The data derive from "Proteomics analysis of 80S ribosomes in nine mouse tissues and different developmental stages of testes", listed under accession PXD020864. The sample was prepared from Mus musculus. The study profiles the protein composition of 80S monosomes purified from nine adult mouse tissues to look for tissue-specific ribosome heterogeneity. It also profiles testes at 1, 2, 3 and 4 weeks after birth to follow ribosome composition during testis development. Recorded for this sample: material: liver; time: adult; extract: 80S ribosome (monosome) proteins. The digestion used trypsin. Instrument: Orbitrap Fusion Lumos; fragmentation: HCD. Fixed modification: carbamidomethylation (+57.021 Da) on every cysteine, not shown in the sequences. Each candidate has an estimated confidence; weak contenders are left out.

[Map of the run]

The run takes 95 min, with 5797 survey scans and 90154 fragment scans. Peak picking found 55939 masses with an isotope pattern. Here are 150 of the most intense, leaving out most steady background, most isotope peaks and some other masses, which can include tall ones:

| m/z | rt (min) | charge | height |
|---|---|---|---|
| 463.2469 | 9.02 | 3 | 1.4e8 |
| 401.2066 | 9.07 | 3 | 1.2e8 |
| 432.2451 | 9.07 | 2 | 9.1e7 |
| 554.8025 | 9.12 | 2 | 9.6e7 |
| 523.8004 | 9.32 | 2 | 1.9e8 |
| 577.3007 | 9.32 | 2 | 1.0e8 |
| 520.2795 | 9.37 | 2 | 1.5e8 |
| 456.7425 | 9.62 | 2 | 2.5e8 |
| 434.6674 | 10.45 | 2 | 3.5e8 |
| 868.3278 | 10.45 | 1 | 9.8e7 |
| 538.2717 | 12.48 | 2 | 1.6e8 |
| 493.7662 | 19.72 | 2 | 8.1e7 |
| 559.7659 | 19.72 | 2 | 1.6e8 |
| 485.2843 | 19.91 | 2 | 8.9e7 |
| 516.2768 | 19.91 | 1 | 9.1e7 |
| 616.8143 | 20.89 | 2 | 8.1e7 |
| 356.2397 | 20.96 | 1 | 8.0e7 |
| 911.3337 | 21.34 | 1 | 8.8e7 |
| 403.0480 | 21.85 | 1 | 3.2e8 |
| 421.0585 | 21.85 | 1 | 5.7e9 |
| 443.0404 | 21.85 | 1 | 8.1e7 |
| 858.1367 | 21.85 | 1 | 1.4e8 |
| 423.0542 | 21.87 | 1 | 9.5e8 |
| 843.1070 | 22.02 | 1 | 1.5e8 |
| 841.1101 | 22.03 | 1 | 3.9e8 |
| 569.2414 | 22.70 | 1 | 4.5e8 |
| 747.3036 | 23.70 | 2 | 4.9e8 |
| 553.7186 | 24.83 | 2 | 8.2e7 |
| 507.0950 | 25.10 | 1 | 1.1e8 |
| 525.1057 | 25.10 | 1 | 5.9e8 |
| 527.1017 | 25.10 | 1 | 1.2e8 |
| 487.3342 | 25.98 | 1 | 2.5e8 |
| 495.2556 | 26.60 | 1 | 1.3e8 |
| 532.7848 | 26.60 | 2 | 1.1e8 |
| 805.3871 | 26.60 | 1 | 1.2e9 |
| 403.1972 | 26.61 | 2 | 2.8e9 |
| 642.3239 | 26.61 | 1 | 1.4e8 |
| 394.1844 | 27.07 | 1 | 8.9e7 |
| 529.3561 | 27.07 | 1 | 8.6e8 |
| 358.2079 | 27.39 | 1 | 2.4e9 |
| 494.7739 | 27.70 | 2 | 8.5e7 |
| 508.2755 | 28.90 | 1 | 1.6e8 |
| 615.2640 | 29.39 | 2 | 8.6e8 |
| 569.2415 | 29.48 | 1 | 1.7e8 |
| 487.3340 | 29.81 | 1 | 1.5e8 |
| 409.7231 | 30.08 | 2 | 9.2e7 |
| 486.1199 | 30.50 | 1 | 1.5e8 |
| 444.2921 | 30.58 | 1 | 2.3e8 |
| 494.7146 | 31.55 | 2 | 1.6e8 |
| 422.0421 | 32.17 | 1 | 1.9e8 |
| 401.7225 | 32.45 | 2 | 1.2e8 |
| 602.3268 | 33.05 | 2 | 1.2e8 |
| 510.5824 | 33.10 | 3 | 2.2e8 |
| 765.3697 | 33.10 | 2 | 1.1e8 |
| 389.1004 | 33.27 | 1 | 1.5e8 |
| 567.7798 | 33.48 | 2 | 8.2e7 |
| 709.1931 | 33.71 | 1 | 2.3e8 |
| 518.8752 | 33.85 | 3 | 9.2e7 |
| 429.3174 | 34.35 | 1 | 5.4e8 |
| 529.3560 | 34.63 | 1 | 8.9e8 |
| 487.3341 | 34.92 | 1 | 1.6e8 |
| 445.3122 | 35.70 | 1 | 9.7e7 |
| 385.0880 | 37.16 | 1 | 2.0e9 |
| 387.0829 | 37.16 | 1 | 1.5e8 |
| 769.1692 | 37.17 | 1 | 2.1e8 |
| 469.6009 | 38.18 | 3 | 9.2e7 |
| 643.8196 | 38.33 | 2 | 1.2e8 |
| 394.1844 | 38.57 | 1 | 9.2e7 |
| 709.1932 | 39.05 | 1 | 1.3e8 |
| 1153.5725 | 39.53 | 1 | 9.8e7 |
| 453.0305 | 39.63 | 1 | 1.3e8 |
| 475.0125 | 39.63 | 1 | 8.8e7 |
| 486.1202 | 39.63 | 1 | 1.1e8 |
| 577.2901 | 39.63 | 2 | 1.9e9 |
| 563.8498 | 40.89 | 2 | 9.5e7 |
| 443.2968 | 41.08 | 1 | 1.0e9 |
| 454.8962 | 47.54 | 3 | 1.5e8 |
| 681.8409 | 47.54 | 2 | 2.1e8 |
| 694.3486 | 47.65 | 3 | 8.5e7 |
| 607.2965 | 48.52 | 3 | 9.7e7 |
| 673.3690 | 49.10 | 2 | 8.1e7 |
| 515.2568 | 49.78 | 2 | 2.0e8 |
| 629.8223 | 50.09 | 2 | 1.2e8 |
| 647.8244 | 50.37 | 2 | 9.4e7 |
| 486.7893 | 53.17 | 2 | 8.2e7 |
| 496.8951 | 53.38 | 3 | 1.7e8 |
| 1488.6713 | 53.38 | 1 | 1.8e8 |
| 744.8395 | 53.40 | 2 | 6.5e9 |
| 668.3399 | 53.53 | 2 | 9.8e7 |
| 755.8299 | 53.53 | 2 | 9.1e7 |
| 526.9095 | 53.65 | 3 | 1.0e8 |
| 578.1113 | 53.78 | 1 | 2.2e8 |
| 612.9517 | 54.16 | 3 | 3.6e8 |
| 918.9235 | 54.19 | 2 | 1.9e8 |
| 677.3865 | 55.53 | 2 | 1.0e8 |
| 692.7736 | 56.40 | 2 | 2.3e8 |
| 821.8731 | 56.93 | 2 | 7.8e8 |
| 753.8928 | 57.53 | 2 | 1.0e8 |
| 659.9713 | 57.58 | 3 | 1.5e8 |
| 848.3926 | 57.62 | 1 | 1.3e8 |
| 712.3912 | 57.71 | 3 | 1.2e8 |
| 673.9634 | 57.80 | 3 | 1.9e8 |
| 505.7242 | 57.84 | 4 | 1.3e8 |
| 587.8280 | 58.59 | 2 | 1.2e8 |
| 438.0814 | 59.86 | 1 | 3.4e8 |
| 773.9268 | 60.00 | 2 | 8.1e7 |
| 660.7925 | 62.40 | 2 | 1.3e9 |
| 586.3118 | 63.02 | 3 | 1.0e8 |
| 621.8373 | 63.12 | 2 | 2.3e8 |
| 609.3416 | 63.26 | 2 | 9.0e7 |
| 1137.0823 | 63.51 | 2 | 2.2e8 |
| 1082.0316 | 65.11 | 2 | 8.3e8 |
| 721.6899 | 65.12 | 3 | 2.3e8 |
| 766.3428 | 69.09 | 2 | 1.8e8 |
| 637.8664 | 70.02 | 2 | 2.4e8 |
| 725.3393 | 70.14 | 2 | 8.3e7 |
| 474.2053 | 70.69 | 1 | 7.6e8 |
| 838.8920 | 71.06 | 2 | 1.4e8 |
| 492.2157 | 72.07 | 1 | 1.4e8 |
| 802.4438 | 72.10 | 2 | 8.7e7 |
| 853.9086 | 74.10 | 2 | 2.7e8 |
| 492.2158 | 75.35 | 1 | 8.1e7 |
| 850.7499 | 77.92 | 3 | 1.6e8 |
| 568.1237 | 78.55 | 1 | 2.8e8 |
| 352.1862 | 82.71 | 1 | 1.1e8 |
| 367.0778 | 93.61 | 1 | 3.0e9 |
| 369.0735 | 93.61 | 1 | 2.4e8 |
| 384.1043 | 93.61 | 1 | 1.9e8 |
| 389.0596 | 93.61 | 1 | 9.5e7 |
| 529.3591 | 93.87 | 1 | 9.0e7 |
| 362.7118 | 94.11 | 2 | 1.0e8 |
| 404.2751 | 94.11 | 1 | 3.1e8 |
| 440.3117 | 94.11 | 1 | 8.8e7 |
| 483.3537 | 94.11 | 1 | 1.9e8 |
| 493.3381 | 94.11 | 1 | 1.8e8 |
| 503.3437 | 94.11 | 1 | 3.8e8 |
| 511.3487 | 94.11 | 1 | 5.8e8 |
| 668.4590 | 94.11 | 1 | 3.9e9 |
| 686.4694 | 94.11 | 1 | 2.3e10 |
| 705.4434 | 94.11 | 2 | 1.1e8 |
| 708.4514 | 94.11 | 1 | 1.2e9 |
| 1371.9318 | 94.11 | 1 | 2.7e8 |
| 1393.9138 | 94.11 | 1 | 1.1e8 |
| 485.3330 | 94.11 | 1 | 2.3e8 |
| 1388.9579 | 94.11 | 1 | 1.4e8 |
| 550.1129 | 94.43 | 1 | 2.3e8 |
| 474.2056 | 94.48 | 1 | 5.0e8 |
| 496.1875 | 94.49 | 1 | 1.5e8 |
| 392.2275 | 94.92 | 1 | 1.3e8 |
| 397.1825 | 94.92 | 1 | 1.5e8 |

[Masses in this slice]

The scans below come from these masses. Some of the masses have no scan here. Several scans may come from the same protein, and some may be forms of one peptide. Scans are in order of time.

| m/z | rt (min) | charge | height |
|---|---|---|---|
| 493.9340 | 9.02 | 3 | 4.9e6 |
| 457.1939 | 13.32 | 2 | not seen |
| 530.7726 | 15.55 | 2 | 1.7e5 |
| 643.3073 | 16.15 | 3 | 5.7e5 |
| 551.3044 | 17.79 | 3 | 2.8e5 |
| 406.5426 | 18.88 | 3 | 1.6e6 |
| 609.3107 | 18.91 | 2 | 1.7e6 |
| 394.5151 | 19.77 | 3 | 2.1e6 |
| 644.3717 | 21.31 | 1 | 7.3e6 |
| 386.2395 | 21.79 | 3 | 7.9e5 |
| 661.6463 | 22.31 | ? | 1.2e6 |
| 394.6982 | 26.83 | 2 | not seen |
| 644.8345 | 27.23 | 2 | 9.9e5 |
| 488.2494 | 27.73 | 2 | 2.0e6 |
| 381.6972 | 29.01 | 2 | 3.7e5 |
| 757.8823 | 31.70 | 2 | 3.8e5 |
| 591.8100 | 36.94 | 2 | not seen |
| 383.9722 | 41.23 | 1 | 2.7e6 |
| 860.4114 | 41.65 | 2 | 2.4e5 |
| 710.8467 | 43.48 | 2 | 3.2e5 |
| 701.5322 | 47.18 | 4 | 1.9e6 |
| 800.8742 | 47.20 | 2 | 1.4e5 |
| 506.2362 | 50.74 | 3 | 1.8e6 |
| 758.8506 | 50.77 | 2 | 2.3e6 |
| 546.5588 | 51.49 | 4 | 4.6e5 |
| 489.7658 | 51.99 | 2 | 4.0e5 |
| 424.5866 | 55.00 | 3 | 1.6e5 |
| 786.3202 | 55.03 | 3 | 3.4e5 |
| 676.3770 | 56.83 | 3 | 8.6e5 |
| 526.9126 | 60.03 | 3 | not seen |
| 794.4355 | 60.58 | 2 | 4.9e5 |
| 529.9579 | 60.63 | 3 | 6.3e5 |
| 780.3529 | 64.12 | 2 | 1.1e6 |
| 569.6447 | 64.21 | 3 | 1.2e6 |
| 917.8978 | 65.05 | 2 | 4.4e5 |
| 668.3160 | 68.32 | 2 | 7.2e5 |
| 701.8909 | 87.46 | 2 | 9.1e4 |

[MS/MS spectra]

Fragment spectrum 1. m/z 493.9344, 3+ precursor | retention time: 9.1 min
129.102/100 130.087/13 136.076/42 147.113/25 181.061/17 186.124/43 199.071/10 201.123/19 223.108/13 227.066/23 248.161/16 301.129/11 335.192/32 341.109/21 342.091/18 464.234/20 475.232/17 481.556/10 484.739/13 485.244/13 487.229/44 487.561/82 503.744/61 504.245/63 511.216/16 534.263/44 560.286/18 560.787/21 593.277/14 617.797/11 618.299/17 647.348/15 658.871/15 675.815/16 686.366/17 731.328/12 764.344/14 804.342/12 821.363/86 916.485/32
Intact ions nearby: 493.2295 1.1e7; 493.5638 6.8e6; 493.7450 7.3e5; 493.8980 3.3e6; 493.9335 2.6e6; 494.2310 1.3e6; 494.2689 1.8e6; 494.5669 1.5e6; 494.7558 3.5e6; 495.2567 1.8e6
Ranked matches:
  YSGKKPATLGSNTR (high, 90%)
Fragment assignments:
  534.263 y5
  647.348 y6
  916.485 y9
  658.871 y13++
  223.108 a2
  136.076 Y immonium

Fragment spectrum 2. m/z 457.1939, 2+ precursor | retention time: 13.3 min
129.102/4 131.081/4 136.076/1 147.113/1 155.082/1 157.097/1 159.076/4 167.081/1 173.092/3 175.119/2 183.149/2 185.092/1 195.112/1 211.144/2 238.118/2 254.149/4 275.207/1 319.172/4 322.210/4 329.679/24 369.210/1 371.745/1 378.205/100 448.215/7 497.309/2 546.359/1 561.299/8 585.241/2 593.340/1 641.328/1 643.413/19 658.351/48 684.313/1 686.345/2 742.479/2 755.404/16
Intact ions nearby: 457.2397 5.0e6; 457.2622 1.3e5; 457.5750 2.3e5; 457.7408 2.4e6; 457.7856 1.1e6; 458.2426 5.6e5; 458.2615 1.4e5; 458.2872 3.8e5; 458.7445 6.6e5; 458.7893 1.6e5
Ranked matches:
  DNVCYSR (high, 90%)
Fragment assignments:
  175.119 y1
  585.241 y4
  684.313 y5
  136.076 Y immonium
Probably co-isolated: ASPPLEGSR (2+), giving b2 159.076, y3 319.172, y4 448.215, y5 561.299, y6 658.351, y7 755.404

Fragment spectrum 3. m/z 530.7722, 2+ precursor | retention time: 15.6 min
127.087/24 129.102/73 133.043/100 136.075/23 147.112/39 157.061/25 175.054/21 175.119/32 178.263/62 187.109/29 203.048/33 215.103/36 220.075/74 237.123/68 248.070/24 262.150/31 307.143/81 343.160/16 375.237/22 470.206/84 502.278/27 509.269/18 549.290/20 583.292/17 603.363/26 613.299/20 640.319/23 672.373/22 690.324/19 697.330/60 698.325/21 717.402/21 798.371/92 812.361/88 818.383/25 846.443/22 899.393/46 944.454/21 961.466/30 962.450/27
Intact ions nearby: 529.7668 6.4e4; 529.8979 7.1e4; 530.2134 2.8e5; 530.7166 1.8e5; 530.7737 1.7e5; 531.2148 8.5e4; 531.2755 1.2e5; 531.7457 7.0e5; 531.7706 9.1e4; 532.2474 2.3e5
Ranked matches:
  VDENGK[+43.0058]ISR (high, 90%)
Fragment assignments:
  175.119 y1
  262.150 y2
  375.237 y3
  603.363 y5
  717.402 y6
  846.443 y7
  961.466 y8
  215.103 b2
  944.454 y8-NH3
  187.109 a2

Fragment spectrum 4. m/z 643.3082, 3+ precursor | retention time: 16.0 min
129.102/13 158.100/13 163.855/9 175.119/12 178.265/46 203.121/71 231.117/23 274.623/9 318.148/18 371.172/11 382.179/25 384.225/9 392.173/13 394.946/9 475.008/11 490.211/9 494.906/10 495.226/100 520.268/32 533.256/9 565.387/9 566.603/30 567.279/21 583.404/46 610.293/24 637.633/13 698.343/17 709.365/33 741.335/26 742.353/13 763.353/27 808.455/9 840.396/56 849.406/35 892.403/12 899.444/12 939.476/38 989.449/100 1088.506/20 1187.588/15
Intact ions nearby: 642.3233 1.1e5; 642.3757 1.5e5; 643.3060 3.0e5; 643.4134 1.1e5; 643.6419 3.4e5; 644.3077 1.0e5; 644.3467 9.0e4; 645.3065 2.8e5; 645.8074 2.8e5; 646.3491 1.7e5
Ranked matches:
  MVSQSHAVVPEGADKGCR (very high, 99%)
Fragment assignments:
  175.119 y1
  392.173 y3
  520.268 y4
  763.353 y7
  382.179 y7++
  892.403 y8
  989.449 y9
  495.226 y9++
  1088.506 y10
  1187.588 y11
  698.343 y13++
  849.406 y16++
  566.603 y16+++
  231.117 b2
  318.148 b3
  741.335 b7
  371.172 b7++
  840.396 b8
  939.476 b9
  203.121 a2
  637.633 precursor-NH3+++

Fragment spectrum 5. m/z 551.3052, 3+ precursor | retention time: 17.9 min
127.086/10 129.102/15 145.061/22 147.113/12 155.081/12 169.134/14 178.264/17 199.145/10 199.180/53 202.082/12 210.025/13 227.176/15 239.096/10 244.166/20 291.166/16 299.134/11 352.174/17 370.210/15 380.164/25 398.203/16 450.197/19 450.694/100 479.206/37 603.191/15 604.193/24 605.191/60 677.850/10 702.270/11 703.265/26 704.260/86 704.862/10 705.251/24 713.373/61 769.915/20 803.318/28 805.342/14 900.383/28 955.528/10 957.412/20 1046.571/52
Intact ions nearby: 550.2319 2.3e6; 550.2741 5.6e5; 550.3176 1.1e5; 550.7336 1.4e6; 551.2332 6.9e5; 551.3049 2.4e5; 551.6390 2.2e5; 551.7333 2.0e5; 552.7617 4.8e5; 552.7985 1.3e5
Ranked matches:
  LLANGHPILNNNHPK (high, 90%)
Fragment assignments:
  147.113 y1
  244.166 y2
  1046.571 y9
  677.850 y12++
  713.373 y13++
  769.915 y14++
  227.176 b2
  129.102 y1-H2O
  704.862 y13-NH3++
  199.180 a2

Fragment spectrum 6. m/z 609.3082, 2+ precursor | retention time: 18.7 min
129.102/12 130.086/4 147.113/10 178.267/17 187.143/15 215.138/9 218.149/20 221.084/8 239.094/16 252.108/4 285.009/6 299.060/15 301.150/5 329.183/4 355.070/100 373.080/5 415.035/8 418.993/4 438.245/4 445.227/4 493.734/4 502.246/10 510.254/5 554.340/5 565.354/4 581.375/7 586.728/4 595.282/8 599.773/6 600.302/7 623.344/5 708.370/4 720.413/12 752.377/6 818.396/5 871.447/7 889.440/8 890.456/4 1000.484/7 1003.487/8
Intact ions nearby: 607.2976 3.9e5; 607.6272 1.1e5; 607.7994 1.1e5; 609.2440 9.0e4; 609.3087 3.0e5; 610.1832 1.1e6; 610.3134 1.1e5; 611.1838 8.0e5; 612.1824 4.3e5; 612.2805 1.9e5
Ranked matches:
  TLNHEIYEAK (very high, 99%)
Fragment assignments:
  147.113 y1
  218.149 y2
  510.254 y4
  623.344 y5
  752.377 y6
  889.440 y7
  445.227 y7++
  1003.487 y8
  502.246 y8++
  215.138 b2
  329.183 b3
  595.282 b5
  708.370 b6
  871.447 b7
  1000.484 b8
  129.102 y1-H2O
  130.086 y1-NH3
  493.734 y8-NH3++
  187.143 a2
  600.302 precursor-H2O++

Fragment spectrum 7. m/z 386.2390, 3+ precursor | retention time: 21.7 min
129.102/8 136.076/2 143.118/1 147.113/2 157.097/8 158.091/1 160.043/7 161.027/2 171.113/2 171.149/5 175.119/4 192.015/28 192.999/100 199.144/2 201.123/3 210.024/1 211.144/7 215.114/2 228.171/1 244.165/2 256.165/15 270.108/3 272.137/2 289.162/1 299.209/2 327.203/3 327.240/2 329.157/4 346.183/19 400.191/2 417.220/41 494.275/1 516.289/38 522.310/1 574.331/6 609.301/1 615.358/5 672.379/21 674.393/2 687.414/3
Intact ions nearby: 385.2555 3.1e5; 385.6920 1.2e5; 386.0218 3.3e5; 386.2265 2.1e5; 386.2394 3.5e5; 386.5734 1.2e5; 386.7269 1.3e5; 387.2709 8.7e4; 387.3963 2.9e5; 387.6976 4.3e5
Ranked matches:
  IKDILGDRVK (high, 90%)
Fragment assignments:
  147.113 y1
  574.331 y5
  687.414 y6
  522.310 y9++
  129.102 y1-H2O
  228.171 y2-H2O

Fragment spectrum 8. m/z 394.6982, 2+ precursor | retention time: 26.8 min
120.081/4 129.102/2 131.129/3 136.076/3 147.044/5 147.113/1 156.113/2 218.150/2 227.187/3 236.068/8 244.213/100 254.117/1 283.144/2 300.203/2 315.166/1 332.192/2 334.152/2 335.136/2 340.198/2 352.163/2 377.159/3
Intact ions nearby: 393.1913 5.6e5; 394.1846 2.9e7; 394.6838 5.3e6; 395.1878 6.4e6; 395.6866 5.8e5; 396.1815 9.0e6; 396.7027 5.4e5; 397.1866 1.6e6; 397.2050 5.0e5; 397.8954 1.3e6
Ranked matches:
  DGGLGDVR (low, 60%)
Fragment assignments: no ion series assigned

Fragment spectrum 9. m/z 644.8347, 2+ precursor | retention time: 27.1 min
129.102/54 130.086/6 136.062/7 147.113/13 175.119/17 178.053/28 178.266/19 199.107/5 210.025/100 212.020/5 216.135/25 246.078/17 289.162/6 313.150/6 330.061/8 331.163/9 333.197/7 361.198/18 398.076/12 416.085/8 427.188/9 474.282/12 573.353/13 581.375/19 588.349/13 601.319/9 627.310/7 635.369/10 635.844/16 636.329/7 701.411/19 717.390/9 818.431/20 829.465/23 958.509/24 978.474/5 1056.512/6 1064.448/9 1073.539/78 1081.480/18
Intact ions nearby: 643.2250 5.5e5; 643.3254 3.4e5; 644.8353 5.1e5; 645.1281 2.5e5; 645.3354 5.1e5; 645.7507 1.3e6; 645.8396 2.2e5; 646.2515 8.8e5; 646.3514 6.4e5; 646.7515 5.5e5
Ranked matches:
  SKDEQQVIWR (very high, 99%)
Fragment assignments:
  175.119 y1
  361.198 y2
  474.282 y3
  573.353 y4
  701.411 y5
  829.465 y6
  958.509 y7
  1073.539 y8
  601.319 y9++
  216.135 b2
  331.163 b3
  1056.512 y8-NH3
  199.107 b2-NH3
  313.150 b3-H2O
  636.329 precursor-NH3++

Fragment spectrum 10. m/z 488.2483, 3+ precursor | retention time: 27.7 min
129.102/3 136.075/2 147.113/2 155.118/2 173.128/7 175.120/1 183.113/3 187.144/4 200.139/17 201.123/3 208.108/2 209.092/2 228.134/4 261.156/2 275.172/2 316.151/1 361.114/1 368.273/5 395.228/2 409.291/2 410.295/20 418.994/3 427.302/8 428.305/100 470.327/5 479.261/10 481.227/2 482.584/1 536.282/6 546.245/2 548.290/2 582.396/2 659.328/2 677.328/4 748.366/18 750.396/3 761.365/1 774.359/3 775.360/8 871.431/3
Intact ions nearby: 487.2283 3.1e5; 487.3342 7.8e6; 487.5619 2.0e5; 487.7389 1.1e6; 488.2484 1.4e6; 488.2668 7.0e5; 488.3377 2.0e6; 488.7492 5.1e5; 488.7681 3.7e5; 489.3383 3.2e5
Ranked matches:
  QFLIYNEDHKR (low, 60%)
Fragment assignments:
  175.120 y1
  481.227 y7++
  659.328 y10-NH3++
  482.584 precursor-NH3+++
  136.075 Y immonium

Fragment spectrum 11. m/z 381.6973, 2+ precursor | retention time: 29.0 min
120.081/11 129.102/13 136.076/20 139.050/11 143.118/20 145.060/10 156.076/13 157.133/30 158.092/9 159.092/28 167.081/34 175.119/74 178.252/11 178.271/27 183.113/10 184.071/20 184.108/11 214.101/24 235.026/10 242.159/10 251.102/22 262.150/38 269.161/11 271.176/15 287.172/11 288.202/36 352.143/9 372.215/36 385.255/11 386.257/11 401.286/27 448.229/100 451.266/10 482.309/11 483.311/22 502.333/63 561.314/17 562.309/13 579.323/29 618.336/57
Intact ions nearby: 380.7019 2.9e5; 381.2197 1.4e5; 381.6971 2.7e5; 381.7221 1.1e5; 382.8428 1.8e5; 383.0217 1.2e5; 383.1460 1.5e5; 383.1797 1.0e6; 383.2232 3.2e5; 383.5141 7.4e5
Ranked matches:
  GSGLWSR (very high, 98%)
Fragment assignments:
  175.119 y1
  262.150 y2
  448.229 y3
  561.314 y4
  618.336 y5
  145.060 b2
  158.092 y1-NH3
  184.071 b3-H2O
  159.092 W immonium

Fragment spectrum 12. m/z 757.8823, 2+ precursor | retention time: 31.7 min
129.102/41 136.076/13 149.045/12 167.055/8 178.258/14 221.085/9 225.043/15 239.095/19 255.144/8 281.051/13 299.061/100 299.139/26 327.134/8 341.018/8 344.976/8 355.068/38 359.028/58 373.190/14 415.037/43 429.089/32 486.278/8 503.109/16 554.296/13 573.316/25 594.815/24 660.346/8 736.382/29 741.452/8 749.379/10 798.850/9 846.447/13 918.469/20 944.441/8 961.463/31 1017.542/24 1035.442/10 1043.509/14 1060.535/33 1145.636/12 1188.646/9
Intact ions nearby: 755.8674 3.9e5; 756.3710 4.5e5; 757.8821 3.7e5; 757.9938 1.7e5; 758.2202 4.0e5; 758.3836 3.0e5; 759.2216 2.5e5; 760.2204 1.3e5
Ranked matches:
  YYKVDENGK[+43.0058]ISR (very low, 30%)
Fragment assignments:
  846.447 y7
  961.463 y8
  1060.535 y9
  1188.646 y10
  594.815 y10++
  327.134 b2
  554.296 b4
  944.441 y8-NH3
  1043.509 y9-NH3
  299.139 a2
  749.379 precursor-NH3++
  136.076 Y immonium

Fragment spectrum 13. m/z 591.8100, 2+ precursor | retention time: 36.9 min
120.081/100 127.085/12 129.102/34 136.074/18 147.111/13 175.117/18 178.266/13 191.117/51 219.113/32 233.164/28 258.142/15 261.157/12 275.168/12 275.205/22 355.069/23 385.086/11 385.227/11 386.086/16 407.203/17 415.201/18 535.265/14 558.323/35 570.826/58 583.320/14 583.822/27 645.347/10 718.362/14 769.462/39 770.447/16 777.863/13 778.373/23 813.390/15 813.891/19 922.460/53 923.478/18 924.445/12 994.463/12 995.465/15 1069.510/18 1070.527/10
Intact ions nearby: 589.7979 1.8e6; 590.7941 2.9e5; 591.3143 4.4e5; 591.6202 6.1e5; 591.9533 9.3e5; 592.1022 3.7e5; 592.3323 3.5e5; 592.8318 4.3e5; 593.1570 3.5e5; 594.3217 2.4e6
Ranked matches:
  IFGFANEEKK (very high, 99%)
Fragment assignments:
  147.111 y1
  275.205 y2
  718.362 y6
  922.460 y8
  1069.510 y9
  535.265 y9++
  261.157 b2
  129.102 y1-H2O
  233.164 a2
  120.081 F immonium

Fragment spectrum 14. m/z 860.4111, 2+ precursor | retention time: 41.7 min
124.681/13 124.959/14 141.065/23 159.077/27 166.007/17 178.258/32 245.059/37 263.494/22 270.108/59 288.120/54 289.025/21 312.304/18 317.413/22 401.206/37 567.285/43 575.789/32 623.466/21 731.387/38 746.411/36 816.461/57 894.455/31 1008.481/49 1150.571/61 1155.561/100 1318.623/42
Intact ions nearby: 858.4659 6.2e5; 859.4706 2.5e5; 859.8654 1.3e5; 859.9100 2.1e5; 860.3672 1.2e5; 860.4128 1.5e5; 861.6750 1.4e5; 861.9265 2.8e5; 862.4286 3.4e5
Ranked matches:
  GTELYFNYGNRQEK as its M+1 isotope (very high, 99%)
Fragment assignments:
  731.387 y6
  894.455 y7
  1008.481 y8
  1155.561 y9
  1318.623 y10
  159.077 b2
  288.120 b3
  401.206 b4
  141.065 b2-H2O
  270.108 b3-H2O

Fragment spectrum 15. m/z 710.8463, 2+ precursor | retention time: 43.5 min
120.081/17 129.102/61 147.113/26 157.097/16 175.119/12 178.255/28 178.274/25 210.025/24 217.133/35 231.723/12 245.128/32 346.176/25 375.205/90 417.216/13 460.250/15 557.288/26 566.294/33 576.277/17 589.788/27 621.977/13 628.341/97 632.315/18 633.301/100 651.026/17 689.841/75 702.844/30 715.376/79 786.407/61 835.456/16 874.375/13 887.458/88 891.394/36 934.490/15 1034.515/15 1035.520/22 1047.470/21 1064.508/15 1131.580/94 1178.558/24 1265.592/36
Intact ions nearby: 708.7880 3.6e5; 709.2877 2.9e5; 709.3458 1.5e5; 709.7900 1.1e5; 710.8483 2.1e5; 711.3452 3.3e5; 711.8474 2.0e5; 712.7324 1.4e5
Ranked matches:
  SAMPFTASPAPSTR (very high, 99%)
Fragment assignments:
  175.119 y1
  460.250 y4
  628.341 y6
  715.376 y7
  786.407 y8
  887.458 y9
  1034.515 y10
  1131.580 y11
  566.294 y11++
  346.176 y3-NH3
  557.288 y11-H2O++
  417.216 int(PFTA)
  120.081 F immonium

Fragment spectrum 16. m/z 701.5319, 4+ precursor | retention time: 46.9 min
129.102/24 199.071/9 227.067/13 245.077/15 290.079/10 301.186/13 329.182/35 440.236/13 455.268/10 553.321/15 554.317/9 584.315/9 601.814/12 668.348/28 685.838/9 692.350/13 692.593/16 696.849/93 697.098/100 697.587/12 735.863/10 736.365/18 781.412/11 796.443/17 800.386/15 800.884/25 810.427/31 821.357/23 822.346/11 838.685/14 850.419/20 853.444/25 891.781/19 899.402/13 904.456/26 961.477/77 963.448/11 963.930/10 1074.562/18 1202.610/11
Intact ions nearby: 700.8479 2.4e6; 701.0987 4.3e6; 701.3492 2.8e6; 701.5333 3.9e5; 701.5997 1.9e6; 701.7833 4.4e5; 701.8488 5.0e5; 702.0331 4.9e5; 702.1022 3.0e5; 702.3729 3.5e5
Ranked matches:
  ECPSDECGAGVFMGSHFDRHYCGK (low, 60%)
Fragment assignments:
  821.357 y13++
  899.402 y15++
  838.685 y22+++
  290.079 b2
  129.102 y1-H2O
Probably co-isolated: EDESIRPFKVETSDEEIKDLHQR (4+), giving b2 245.077, y3 440.236, y4 553.321, y5 668.348, y6 796.443

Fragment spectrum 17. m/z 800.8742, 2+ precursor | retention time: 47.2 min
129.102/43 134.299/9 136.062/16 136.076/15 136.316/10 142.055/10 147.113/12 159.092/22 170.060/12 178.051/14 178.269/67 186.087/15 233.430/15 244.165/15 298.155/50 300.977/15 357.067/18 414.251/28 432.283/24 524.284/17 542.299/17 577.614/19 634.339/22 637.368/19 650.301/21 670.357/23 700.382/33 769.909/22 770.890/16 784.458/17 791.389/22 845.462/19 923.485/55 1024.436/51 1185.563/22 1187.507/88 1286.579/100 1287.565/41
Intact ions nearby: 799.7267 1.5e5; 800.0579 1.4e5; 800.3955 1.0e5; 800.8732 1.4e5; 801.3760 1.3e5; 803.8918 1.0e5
Ranked matches:
  WKVYGTTDDLCSR (high, 90%)
Fragment assignments:
  650.301 y5
  1024.436 y9
  1187.507 y10
  1286.579 y11
  414.251 b3
  634.339 b5
  298.155 b2-NH3
  136.076 Y immonium
  159.092 W immonium

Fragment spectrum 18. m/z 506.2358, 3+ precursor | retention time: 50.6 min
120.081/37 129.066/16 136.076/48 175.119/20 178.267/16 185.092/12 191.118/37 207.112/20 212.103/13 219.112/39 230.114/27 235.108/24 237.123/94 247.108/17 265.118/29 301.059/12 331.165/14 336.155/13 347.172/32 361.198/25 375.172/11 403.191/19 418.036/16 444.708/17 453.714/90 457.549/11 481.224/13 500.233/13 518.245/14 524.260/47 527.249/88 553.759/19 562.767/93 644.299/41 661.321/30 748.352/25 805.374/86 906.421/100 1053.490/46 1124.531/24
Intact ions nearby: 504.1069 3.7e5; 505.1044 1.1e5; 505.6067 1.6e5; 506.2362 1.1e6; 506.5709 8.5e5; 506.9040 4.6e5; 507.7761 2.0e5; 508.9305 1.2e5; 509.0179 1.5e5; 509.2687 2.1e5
Ranked matches:
  GATYAFTGSHYWR (very high, 99%)
Fragment assignments:
  175.119 y1
  361.198 y2
  524.260 y3
  661.321 y4
  331.165 y4++
  748.352 y5
  805.374 y6
  403.191 y6++
  906.421 y7
  453.714 y7++
  1053.490 y8
  527.249 y8++
  1124.531 y9
  562.767 y9++
  644.299 y10++
  129.066 b2
  230.114 b3
  444.708 y7-H2O++
  518.245 y8-H2O++
  553.759 y9-H2O++
  212.103 b3-H2O
  500.233 precursor-H2O+++
  191.118 int(AF-CO)
  207.112 int(YA-CO)
  219.112 int(AF)
  235.108 int(YA)
  237.123 int(TY-CO)
  247.108 int(TY-H2O)
  265.118 int(TY)
  336.155 int(ATY)
  120.081 F immonium
  136.076 Y immonium

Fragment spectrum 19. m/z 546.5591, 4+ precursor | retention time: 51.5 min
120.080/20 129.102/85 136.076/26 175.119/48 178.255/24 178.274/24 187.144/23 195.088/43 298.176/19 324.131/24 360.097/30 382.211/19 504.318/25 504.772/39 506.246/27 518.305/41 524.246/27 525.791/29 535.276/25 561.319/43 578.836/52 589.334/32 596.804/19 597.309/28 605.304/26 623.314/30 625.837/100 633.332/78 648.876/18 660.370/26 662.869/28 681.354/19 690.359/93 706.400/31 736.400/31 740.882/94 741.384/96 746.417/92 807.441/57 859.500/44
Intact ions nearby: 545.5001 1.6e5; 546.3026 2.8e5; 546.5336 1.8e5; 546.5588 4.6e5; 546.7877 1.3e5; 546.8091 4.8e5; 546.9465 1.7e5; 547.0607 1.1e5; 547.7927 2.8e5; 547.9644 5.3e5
Ranked matches:
  GHEVTVLKYPSIIIDQSKR (very high, 99%)
Fragment assignments:
  175.119 y1
  518.305 y4
  633.332 y5
  746.417 y6
  859.500 y7
  578.836 y10++
  660.370 y11++
  195.088 b2
  324.131 b3
  524.246 b5
  623.314 b6
  736.400 b7
  662.869 b12++
  605.304 b6-H2O
  298.176 int(PSI)
  504.318 int(VLKY)
  136.076 Y immonium

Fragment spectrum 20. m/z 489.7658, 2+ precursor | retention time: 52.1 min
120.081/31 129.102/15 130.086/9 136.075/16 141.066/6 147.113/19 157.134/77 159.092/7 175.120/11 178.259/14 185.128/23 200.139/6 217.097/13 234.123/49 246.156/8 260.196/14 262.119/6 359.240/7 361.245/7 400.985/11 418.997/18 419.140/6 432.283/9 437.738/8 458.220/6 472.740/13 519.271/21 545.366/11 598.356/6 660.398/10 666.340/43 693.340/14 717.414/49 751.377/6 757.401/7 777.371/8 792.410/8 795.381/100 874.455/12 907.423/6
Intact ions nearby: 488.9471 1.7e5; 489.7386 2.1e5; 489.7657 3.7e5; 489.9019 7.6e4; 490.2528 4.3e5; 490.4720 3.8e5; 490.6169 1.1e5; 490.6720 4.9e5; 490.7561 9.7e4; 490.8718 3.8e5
Ranked matches:
  NFGDLATIK (very high, 99%)
Fragment assignments:
  147.113 y1
  260.196 y2
  361.245 y3
  432.283 y4
  545.366 y5
  660.398 y6
  717.414 y7
  262.119 b2
  129.102 y1-H2O
  130.086 y1-NH3
  234.123 a2
  120.081 F immonium

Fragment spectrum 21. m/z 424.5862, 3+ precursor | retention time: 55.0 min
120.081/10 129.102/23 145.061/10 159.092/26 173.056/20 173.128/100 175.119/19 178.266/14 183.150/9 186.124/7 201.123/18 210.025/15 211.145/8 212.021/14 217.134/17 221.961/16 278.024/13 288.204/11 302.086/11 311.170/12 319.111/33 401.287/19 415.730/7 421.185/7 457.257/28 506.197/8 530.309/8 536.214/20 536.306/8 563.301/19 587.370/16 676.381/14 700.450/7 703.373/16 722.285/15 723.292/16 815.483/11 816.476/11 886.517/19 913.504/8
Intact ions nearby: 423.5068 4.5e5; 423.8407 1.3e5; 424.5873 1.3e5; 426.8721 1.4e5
Ranked matches:
  TVGKADIWLIR (very high, 99%)
Fragment assignments:
  175.119 y1
  288.204 y2
  401.287 y3
  587.370 y4
  700.450 y5
  815.483 y6
  886.517 y7
  201.123 b2
  173.128 a2
  159.092 W immonium

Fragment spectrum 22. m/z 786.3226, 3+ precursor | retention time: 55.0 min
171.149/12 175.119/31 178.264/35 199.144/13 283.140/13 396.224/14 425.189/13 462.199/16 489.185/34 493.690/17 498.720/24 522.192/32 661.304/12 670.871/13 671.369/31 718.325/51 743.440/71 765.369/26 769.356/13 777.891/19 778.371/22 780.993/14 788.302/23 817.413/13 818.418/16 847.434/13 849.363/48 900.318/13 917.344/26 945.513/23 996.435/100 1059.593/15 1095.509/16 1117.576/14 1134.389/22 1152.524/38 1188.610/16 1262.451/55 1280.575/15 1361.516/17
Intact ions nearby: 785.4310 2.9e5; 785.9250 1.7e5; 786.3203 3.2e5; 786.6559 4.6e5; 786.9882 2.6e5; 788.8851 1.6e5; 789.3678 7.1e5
Ranked matches:
  [+43.0058]-RECPSDECGAGVFMGSHFDR (moderate, 80%)
Fragment assignments:
  175.119 y1
  661.304 y5
  718.325 y6
  849.363 y7
  425.189 y7++
  996.435 y8
  498.720 y8++
  1095.509 y9
  1152.524 y10
  1280.575 y12
  489.185 b3
  788.302 b6
  917.344 b7
  1134.389 b9
  1262.451 b11
  1361.516 b12
  900.318 b7-NH3

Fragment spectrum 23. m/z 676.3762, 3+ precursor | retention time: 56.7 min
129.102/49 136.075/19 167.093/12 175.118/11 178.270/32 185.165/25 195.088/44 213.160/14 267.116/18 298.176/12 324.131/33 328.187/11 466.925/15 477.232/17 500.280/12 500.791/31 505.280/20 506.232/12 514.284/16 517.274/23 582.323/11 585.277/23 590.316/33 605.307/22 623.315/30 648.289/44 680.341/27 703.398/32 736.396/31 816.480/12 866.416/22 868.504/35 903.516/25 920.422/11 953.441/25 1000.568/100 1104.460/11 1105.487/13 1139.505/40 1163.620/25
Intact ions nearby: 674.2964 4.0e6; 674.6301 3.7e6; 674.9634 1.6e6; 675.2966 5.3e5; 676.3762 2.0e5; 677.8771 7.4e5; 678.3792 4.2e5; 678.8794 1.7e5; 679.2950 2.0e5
Compared with scan 19, the neutral mass is about 156.10 Da lighter. Recurring here: scan 19's b2, b3, b6 and b7. Shifted by that mass, divided by the ion's charge: that scan's y5 to 477.232 (y4 here), y6 to 590.316 (y5 here), y7 to 703.398 (y6 here), y10++ to 500.791 (y9++ here), y11++ to 582.323 (y10++ here).
Ranked matches:
  GHEVTVLKYPSIIIDQSK (very high, 99%)
Fragment assignments:
  477.232 y4
  590.316 y5
  703.398 y6
  816.480 y7
  903.516 y8
  1000.568 y9
  500.791 y9++
  1163.620 y10
  582.323 y10++
  195.088 b2
  324.131 b3
  623.315 b6
  736.396 b7
  514.284 b9++
  129.102 y1-H2O
  506.232 b5-H2O
  605.307 b6-H2O
  505.280 b9-H2O++
  167.093 a2
  298.176 int(PSI)
  136.075 Y immonium
Probably co-isolated: VLDASWYSPGTR (2+), giving y1 175.118, b2 213.160, b3 328.187, y5 517.274, y6 680.341, y7 866.416, y10 1139.505

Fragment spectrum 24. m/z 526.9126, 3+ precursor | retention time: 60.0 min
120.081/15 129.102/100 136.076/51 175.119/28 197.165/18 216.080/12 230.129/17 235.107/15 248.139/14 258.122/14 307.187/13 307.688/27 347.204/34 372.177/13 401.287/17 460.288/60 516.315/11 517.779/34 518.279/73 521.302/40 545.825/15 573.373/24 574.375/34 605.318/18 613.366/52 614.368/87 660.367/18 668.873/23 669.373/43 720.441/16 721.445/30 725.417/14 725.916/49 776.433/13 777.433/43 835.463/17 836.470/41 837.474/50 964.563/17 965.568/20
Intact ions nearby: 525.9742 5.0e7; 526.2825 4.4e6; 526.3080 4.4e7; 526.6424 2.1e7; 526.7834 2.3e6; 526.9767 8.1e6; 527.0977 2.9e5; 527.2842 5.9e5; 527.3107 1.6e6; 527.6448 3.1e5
Ranked matches:
  CMVYYKEPFWR (low, 60%)
Fragment assignments:
  175.119 y1
  605.318 y4
  120.081 F immonium
  136.076 Y immonium
Probably co-isolated: KIEEIKDFLLTAR (3+), giving y3 347.204, y4 460.288, y5 573.373, y6 720.441, y7 835.463

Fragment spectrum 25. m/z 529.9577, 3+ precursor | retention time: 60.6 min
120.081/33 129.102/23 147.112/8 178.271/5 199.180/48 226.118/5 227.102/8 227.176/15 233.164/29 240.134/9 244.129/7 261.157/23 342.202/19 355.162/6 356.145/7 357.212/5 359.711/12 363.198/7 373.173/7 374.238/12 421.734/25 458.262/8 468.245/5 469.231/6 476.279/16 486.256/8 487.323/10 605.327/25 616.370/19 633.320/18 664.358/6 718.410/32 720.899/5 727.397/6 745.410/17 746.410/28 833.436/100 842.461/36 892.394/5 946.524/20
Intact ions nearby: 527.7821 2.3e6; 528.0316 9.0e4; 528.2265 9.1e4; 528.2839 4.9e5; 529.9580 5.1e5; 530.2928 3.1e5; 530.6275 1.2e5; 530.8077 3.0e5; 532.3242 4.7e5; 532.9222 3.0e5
Ranked matches:
  FLEKDIPEEILNK (very high, 99%)
Fragment assignments:
  147.112 y1
  374.238 y3
  487.323 y4
  616.370 y5
  745.410 y6
  842.461 y7
  421.734 y7++
  720.899 y12++
  261.157 b2
  633.320 b5
  746.410 b6
  664.358 b11++
  129.102 y1-H2O
  244.129 y2-NH3
  357.212 y3-NH3
  727.397 y6-H2O
  233.164 a2
  227.102 int(PE)
  355.162 int(EKD-H2O)
  356.145 int(PEE)
  373.173 int(EKD)
  469.231 int(IPEE)
  486.256 int(LEKD)
  120.081 F immonium
Probably co-isolated: LLDLELTSR (2+), giving b2 227.176, b3 342.202, y3 363.198, y4 476.279, y5 605.327, y6 718.410, y7 833.436, y8 946.524

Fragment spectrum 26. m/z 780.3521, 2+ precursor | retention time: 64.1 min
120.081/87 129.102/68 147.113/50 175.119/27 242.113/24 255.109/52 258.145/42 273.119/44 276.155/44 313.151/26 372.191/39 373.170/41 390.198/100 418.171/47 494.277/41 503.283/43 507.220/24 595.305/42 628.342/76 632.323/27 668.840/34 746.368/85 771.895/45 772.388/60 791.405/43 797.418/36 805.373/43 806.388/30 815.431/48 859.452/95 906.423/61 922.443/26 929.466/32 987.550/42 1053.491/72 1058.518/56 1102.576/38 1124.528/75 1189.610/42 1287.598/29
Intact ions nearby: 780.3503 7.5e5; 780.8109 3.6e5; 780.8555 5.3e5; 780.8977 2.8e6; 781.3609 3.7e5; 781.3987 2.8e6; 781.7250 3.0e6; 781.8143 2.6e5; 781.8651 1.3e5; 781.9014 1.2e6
Compared with scan 18, this peptide measures about 43.00 Da heavier. Shared peaks include scan 18's y1, y6, y7, y8 and y9. Moved by the same mass: scan 18's b3 to 273.119.
Ranked matches:
  [+43.0058]-GATYAFTGSHYWR (moderate, 75%)
Fragment assignments:
  175.119 y1
  805.373 y6
  906.423 y7
  1053.491 y8
  1124.528 y9
  1287.598 y10
  273.119 b3
  507.220 b5
  255.109 b3-H2O
  418.171 b4-H2O
  120.081 F immonium

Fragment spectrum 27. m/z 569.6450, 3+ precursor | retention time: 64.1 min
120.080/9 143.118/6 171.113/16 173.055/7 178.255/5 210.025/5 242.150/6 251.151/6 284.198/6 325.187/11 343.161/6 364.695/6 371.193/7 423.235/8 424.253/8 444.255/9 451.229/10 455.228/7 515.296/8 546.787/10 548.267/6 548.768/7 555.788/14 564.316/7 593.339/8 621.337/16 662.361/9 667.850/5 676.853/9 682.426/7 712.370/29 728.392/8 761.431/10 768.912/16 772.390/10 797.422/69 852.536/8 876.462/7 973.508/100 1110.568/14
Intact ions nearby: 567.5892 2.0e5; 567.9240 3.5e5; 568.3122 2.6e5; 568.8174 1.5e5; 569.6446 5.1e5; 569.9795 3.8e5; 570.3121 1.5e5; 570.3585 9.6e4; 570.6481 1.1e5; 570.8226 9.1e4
Ranked matches:
  IGLAELHPDVFATAPR (very high, 99%)
Fragment assignments:
  444.255 y4
  515.296 y5
  662.361 y6
  761.431 y7
  876.462 y8
  973.508 y9
  1110.568 y10
  555.788 y10++
  676.853 y12++
  712.370 y13++
  768.912 y14++
  797.422 y15++
  171.113 b2
  284.198 b3
  546.787 y10-H2O++
  667.850 y12-H2O++
  143.118 a2
  242.150 int(GLA)
  251.151 int(LH)
  371.193 int(GLAE)
  451.229 int(AELH)
  120.080 F immonium

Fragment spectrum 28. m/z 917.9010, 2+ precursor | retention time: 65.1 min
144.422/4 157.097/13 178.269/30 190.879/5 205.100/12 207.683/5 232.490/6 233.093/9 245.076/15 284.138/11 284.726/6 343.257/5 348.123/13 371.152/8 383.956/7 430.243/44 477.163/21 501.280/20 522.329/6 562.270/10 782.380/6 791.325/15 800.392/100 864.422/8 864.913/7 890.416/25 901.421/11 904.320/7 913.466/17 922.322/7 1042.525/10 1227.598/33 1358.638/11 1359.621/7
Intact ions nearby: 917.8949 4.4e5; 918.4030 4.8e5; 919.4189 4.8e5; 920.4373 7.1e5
Ranked matches:
  TMDEMGQEIPSDAPWK (very high, 99%)
Fragment assignments:
  430.243 y3
  501.280 y4
  800.392 y7
  913.466 y8
  1042.525 y9
  1227.598 y11
  1358.638 y12
  233.093 b2
  348.123 b3
  477.163 b4
  922.322 b8
  782.380 y7-H2O
  904.320 b8-H2O
  205.100 a2
  245.076 int(DE)
  284.138 int(PW)
  371.152 int(PSDA)

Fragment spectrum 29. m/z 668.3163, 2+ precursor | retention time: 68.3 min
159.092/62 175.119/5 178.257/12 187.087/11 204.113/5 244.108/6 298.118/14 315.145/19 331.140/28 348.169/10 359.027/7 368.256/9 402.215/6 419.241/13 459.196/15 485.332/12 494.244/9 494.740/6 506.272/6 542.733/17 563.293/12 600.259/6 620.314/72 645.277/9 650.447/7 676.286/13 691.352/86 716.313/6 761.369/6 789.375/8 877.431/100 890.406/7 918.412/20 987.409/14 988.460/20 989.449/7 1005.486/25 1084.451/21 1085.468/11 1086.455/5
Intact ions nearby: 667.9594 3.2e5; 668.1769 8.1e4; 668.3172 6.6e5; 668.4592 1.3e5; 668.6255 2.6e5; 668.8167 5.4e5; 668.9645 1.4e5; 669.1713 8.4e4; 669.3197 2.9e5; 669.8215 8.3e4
Ranked matches:
  SGWQWAGGSPFR (very high, 99%)
Fragment assignments:
  175.119 y1
  419.241 y3
  506.272 y4
  563.293 y5
  620.314 y6
  691.352 y7
  877.431 y8
  1005.486 y9
  331.140 b3
  459.196 b4
  645.277 b5
  716.313 b6
  402.215 y3-NH3
  988.460 y9-NH3
  494.244 y9-H2O++
  494.740 y9-NH3++
  244.108 int(GW)
  315.145 int(WQ)
  159.092 W immonium

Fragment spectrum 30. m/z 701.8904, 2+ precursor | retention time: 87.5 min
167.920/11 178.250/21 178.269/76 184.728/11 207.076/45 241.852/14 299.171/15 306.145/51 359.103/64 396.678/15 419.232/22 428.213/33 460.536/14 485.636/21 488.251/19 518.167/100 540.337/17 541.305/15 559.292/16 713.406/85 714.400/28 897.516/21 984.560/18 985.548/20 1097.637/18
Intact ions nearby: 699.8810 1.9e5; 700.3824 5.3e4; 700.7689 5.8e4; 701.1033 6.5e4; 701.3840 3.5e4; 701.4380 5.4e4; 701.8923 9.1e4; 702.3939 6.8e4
Ranked matches:
  [+43.0058]-YVISAIPPALGMK (low, 40%)
Fragment assignments:
  713.406 y7
  897.516 y9
  984.560 y10
  1097.637 y11
  207.076 b1
  306.145 b2
  419.232 b3
  488.251 b4-H2O
  559.292 b5-H2O

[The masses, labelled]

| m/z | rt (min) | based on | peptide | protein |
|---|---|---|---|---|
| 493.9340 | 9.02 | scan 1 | YSGKKPATLGSNTR | Ugt2a3 |
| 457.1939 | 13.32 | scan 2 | DNVCYSR | Mrps18a |
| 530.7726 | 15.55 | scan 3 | VDENGK[+43.0058]ISR | Rps27a |
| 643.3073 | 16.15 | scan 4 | MVSQSHAVVPEGADKGCR | Mrc1 |
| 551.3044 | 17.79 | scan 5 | LLANGHPILNNNHPK | Cers2 |
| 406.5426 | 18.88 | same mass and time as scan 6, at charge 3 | TLNHEIYEAK | Maob |
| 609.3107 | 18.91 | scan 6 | TLNHEIYEAK | Maob |
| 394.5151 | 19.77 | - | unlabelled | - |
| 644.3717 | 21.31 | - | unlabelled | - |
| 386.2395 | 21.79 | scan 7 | IKDILGDRVK | Maob |
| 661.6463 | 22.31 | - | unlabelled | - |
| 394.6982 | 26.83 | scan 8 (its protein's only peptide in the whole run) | DGGLGDVR (uncertain) | Epc1, if the peptide is right (rests on one peptide) |
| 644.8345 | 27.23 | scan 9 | SKDEQQVIWR | Mrc1 |
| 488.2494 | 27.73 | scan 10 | QFLIYNEDHKR (uncertain) | Mrc1, if the peptide is right |
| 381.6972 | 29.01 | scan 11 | GSGLWSR | Mrc1 |
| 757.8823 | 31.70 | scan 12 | YYKVDENGK[+43.0058]ISR (only a guess) | Rps27a, if the peptide is right |
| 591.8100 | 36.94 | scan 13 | IFGFANEEKK | Mrc1 |
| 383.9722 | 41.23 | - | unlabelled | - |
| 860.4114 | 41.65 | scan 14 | GTELYFNYGNRQEK as its M+1 isotope | Mrc1 |
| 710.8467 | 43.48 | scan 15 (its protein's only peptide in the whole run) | SAMPFTASPAPSTR | Pdlim1 (rests on one peptide) |
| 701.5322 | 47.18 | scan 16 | ECPSDECGAGVFMGSHFDRHYCGK (uncertain) | Rps27a, if the peptide is right |
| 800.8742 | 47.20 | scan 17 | WKVYGTTDDLCSR | Mrc1 |
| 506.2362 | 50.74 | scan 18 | GATYAFTGSHYWR | Hpx |
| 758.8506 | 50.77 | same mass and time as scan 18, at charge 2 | GATYAFTGSHYWR | Hpx |
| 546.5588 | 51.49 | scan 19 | GHEVTVLKYPSIIIDQSKR | Ugt2a3 |
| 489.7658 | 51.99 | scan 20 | NFGDLATIK | Mrc1 |
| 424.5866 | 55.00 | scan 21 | TVGKADIWLIR | Ugt2a3 |
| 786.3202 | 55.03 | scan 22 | [+43.0058]-RECPSDECGAGVFMGSHFDR (uncertain) | Rps27a, if the peptide is right |
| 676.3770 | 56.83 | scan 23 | GHEVTVLKYPSIIIDQSK | Ugt2a3 |
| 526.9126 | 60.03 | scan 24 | CMVYYKEPFWR (uncertain) | Maob, if the peptide is right |
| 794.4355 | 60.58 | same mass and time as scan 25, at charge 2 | FLEKDIPEEILNK | Sult1d1 |
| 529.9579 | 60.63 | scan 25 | FLEKDIPEEILNK | Sult1d1 |
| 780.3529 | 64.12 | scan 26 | [+43.0058]-GATYAFTGSHYWR (uncertain) | Hpx, if the peptide is right |
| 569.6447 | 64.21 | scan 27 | IGLAELHPDVFATAPR | Mrpl4 |
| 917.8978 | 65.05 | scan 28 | TMDEMGQEIPSDAPWK | Maob |
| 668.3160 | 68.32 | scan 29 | SGWQWAGGSPFR | Mrc1 |
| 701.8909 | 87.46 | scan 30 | [+43.0058]-YVISAIPPALGMK (only a guess) | Maob, if the peptide is right |

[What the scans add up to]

- Scans 1, 19, 21 and 23: 4 peptides of UDP-glucuronosyltransferase 2A3 (Ugt2a3, Q8BWQ1). These scans cover residues 50-68, 249-259 and 339-352 of its 534 residues.
- Scans 4, 9, 11, 13, 14, 17, 20 and 29: 8 peptides of Macrophage mannose receptor 1 (Mrc1, Q61830). These scans cover residues 112-125, 132-151, 288-299, 488-505, 692-701, 831-839 and 958-967 of its 1456 residues. Scan 10 may belong here too.
- Scans 6, 7 and 28: 3 peptides of Amine oxidase [flavin-containing] B (Maob, Q8BW75). These scans cover residues 121-136, 221-230 and 249-258 of its 520 residues. Scans 24 and 30 may belong here too.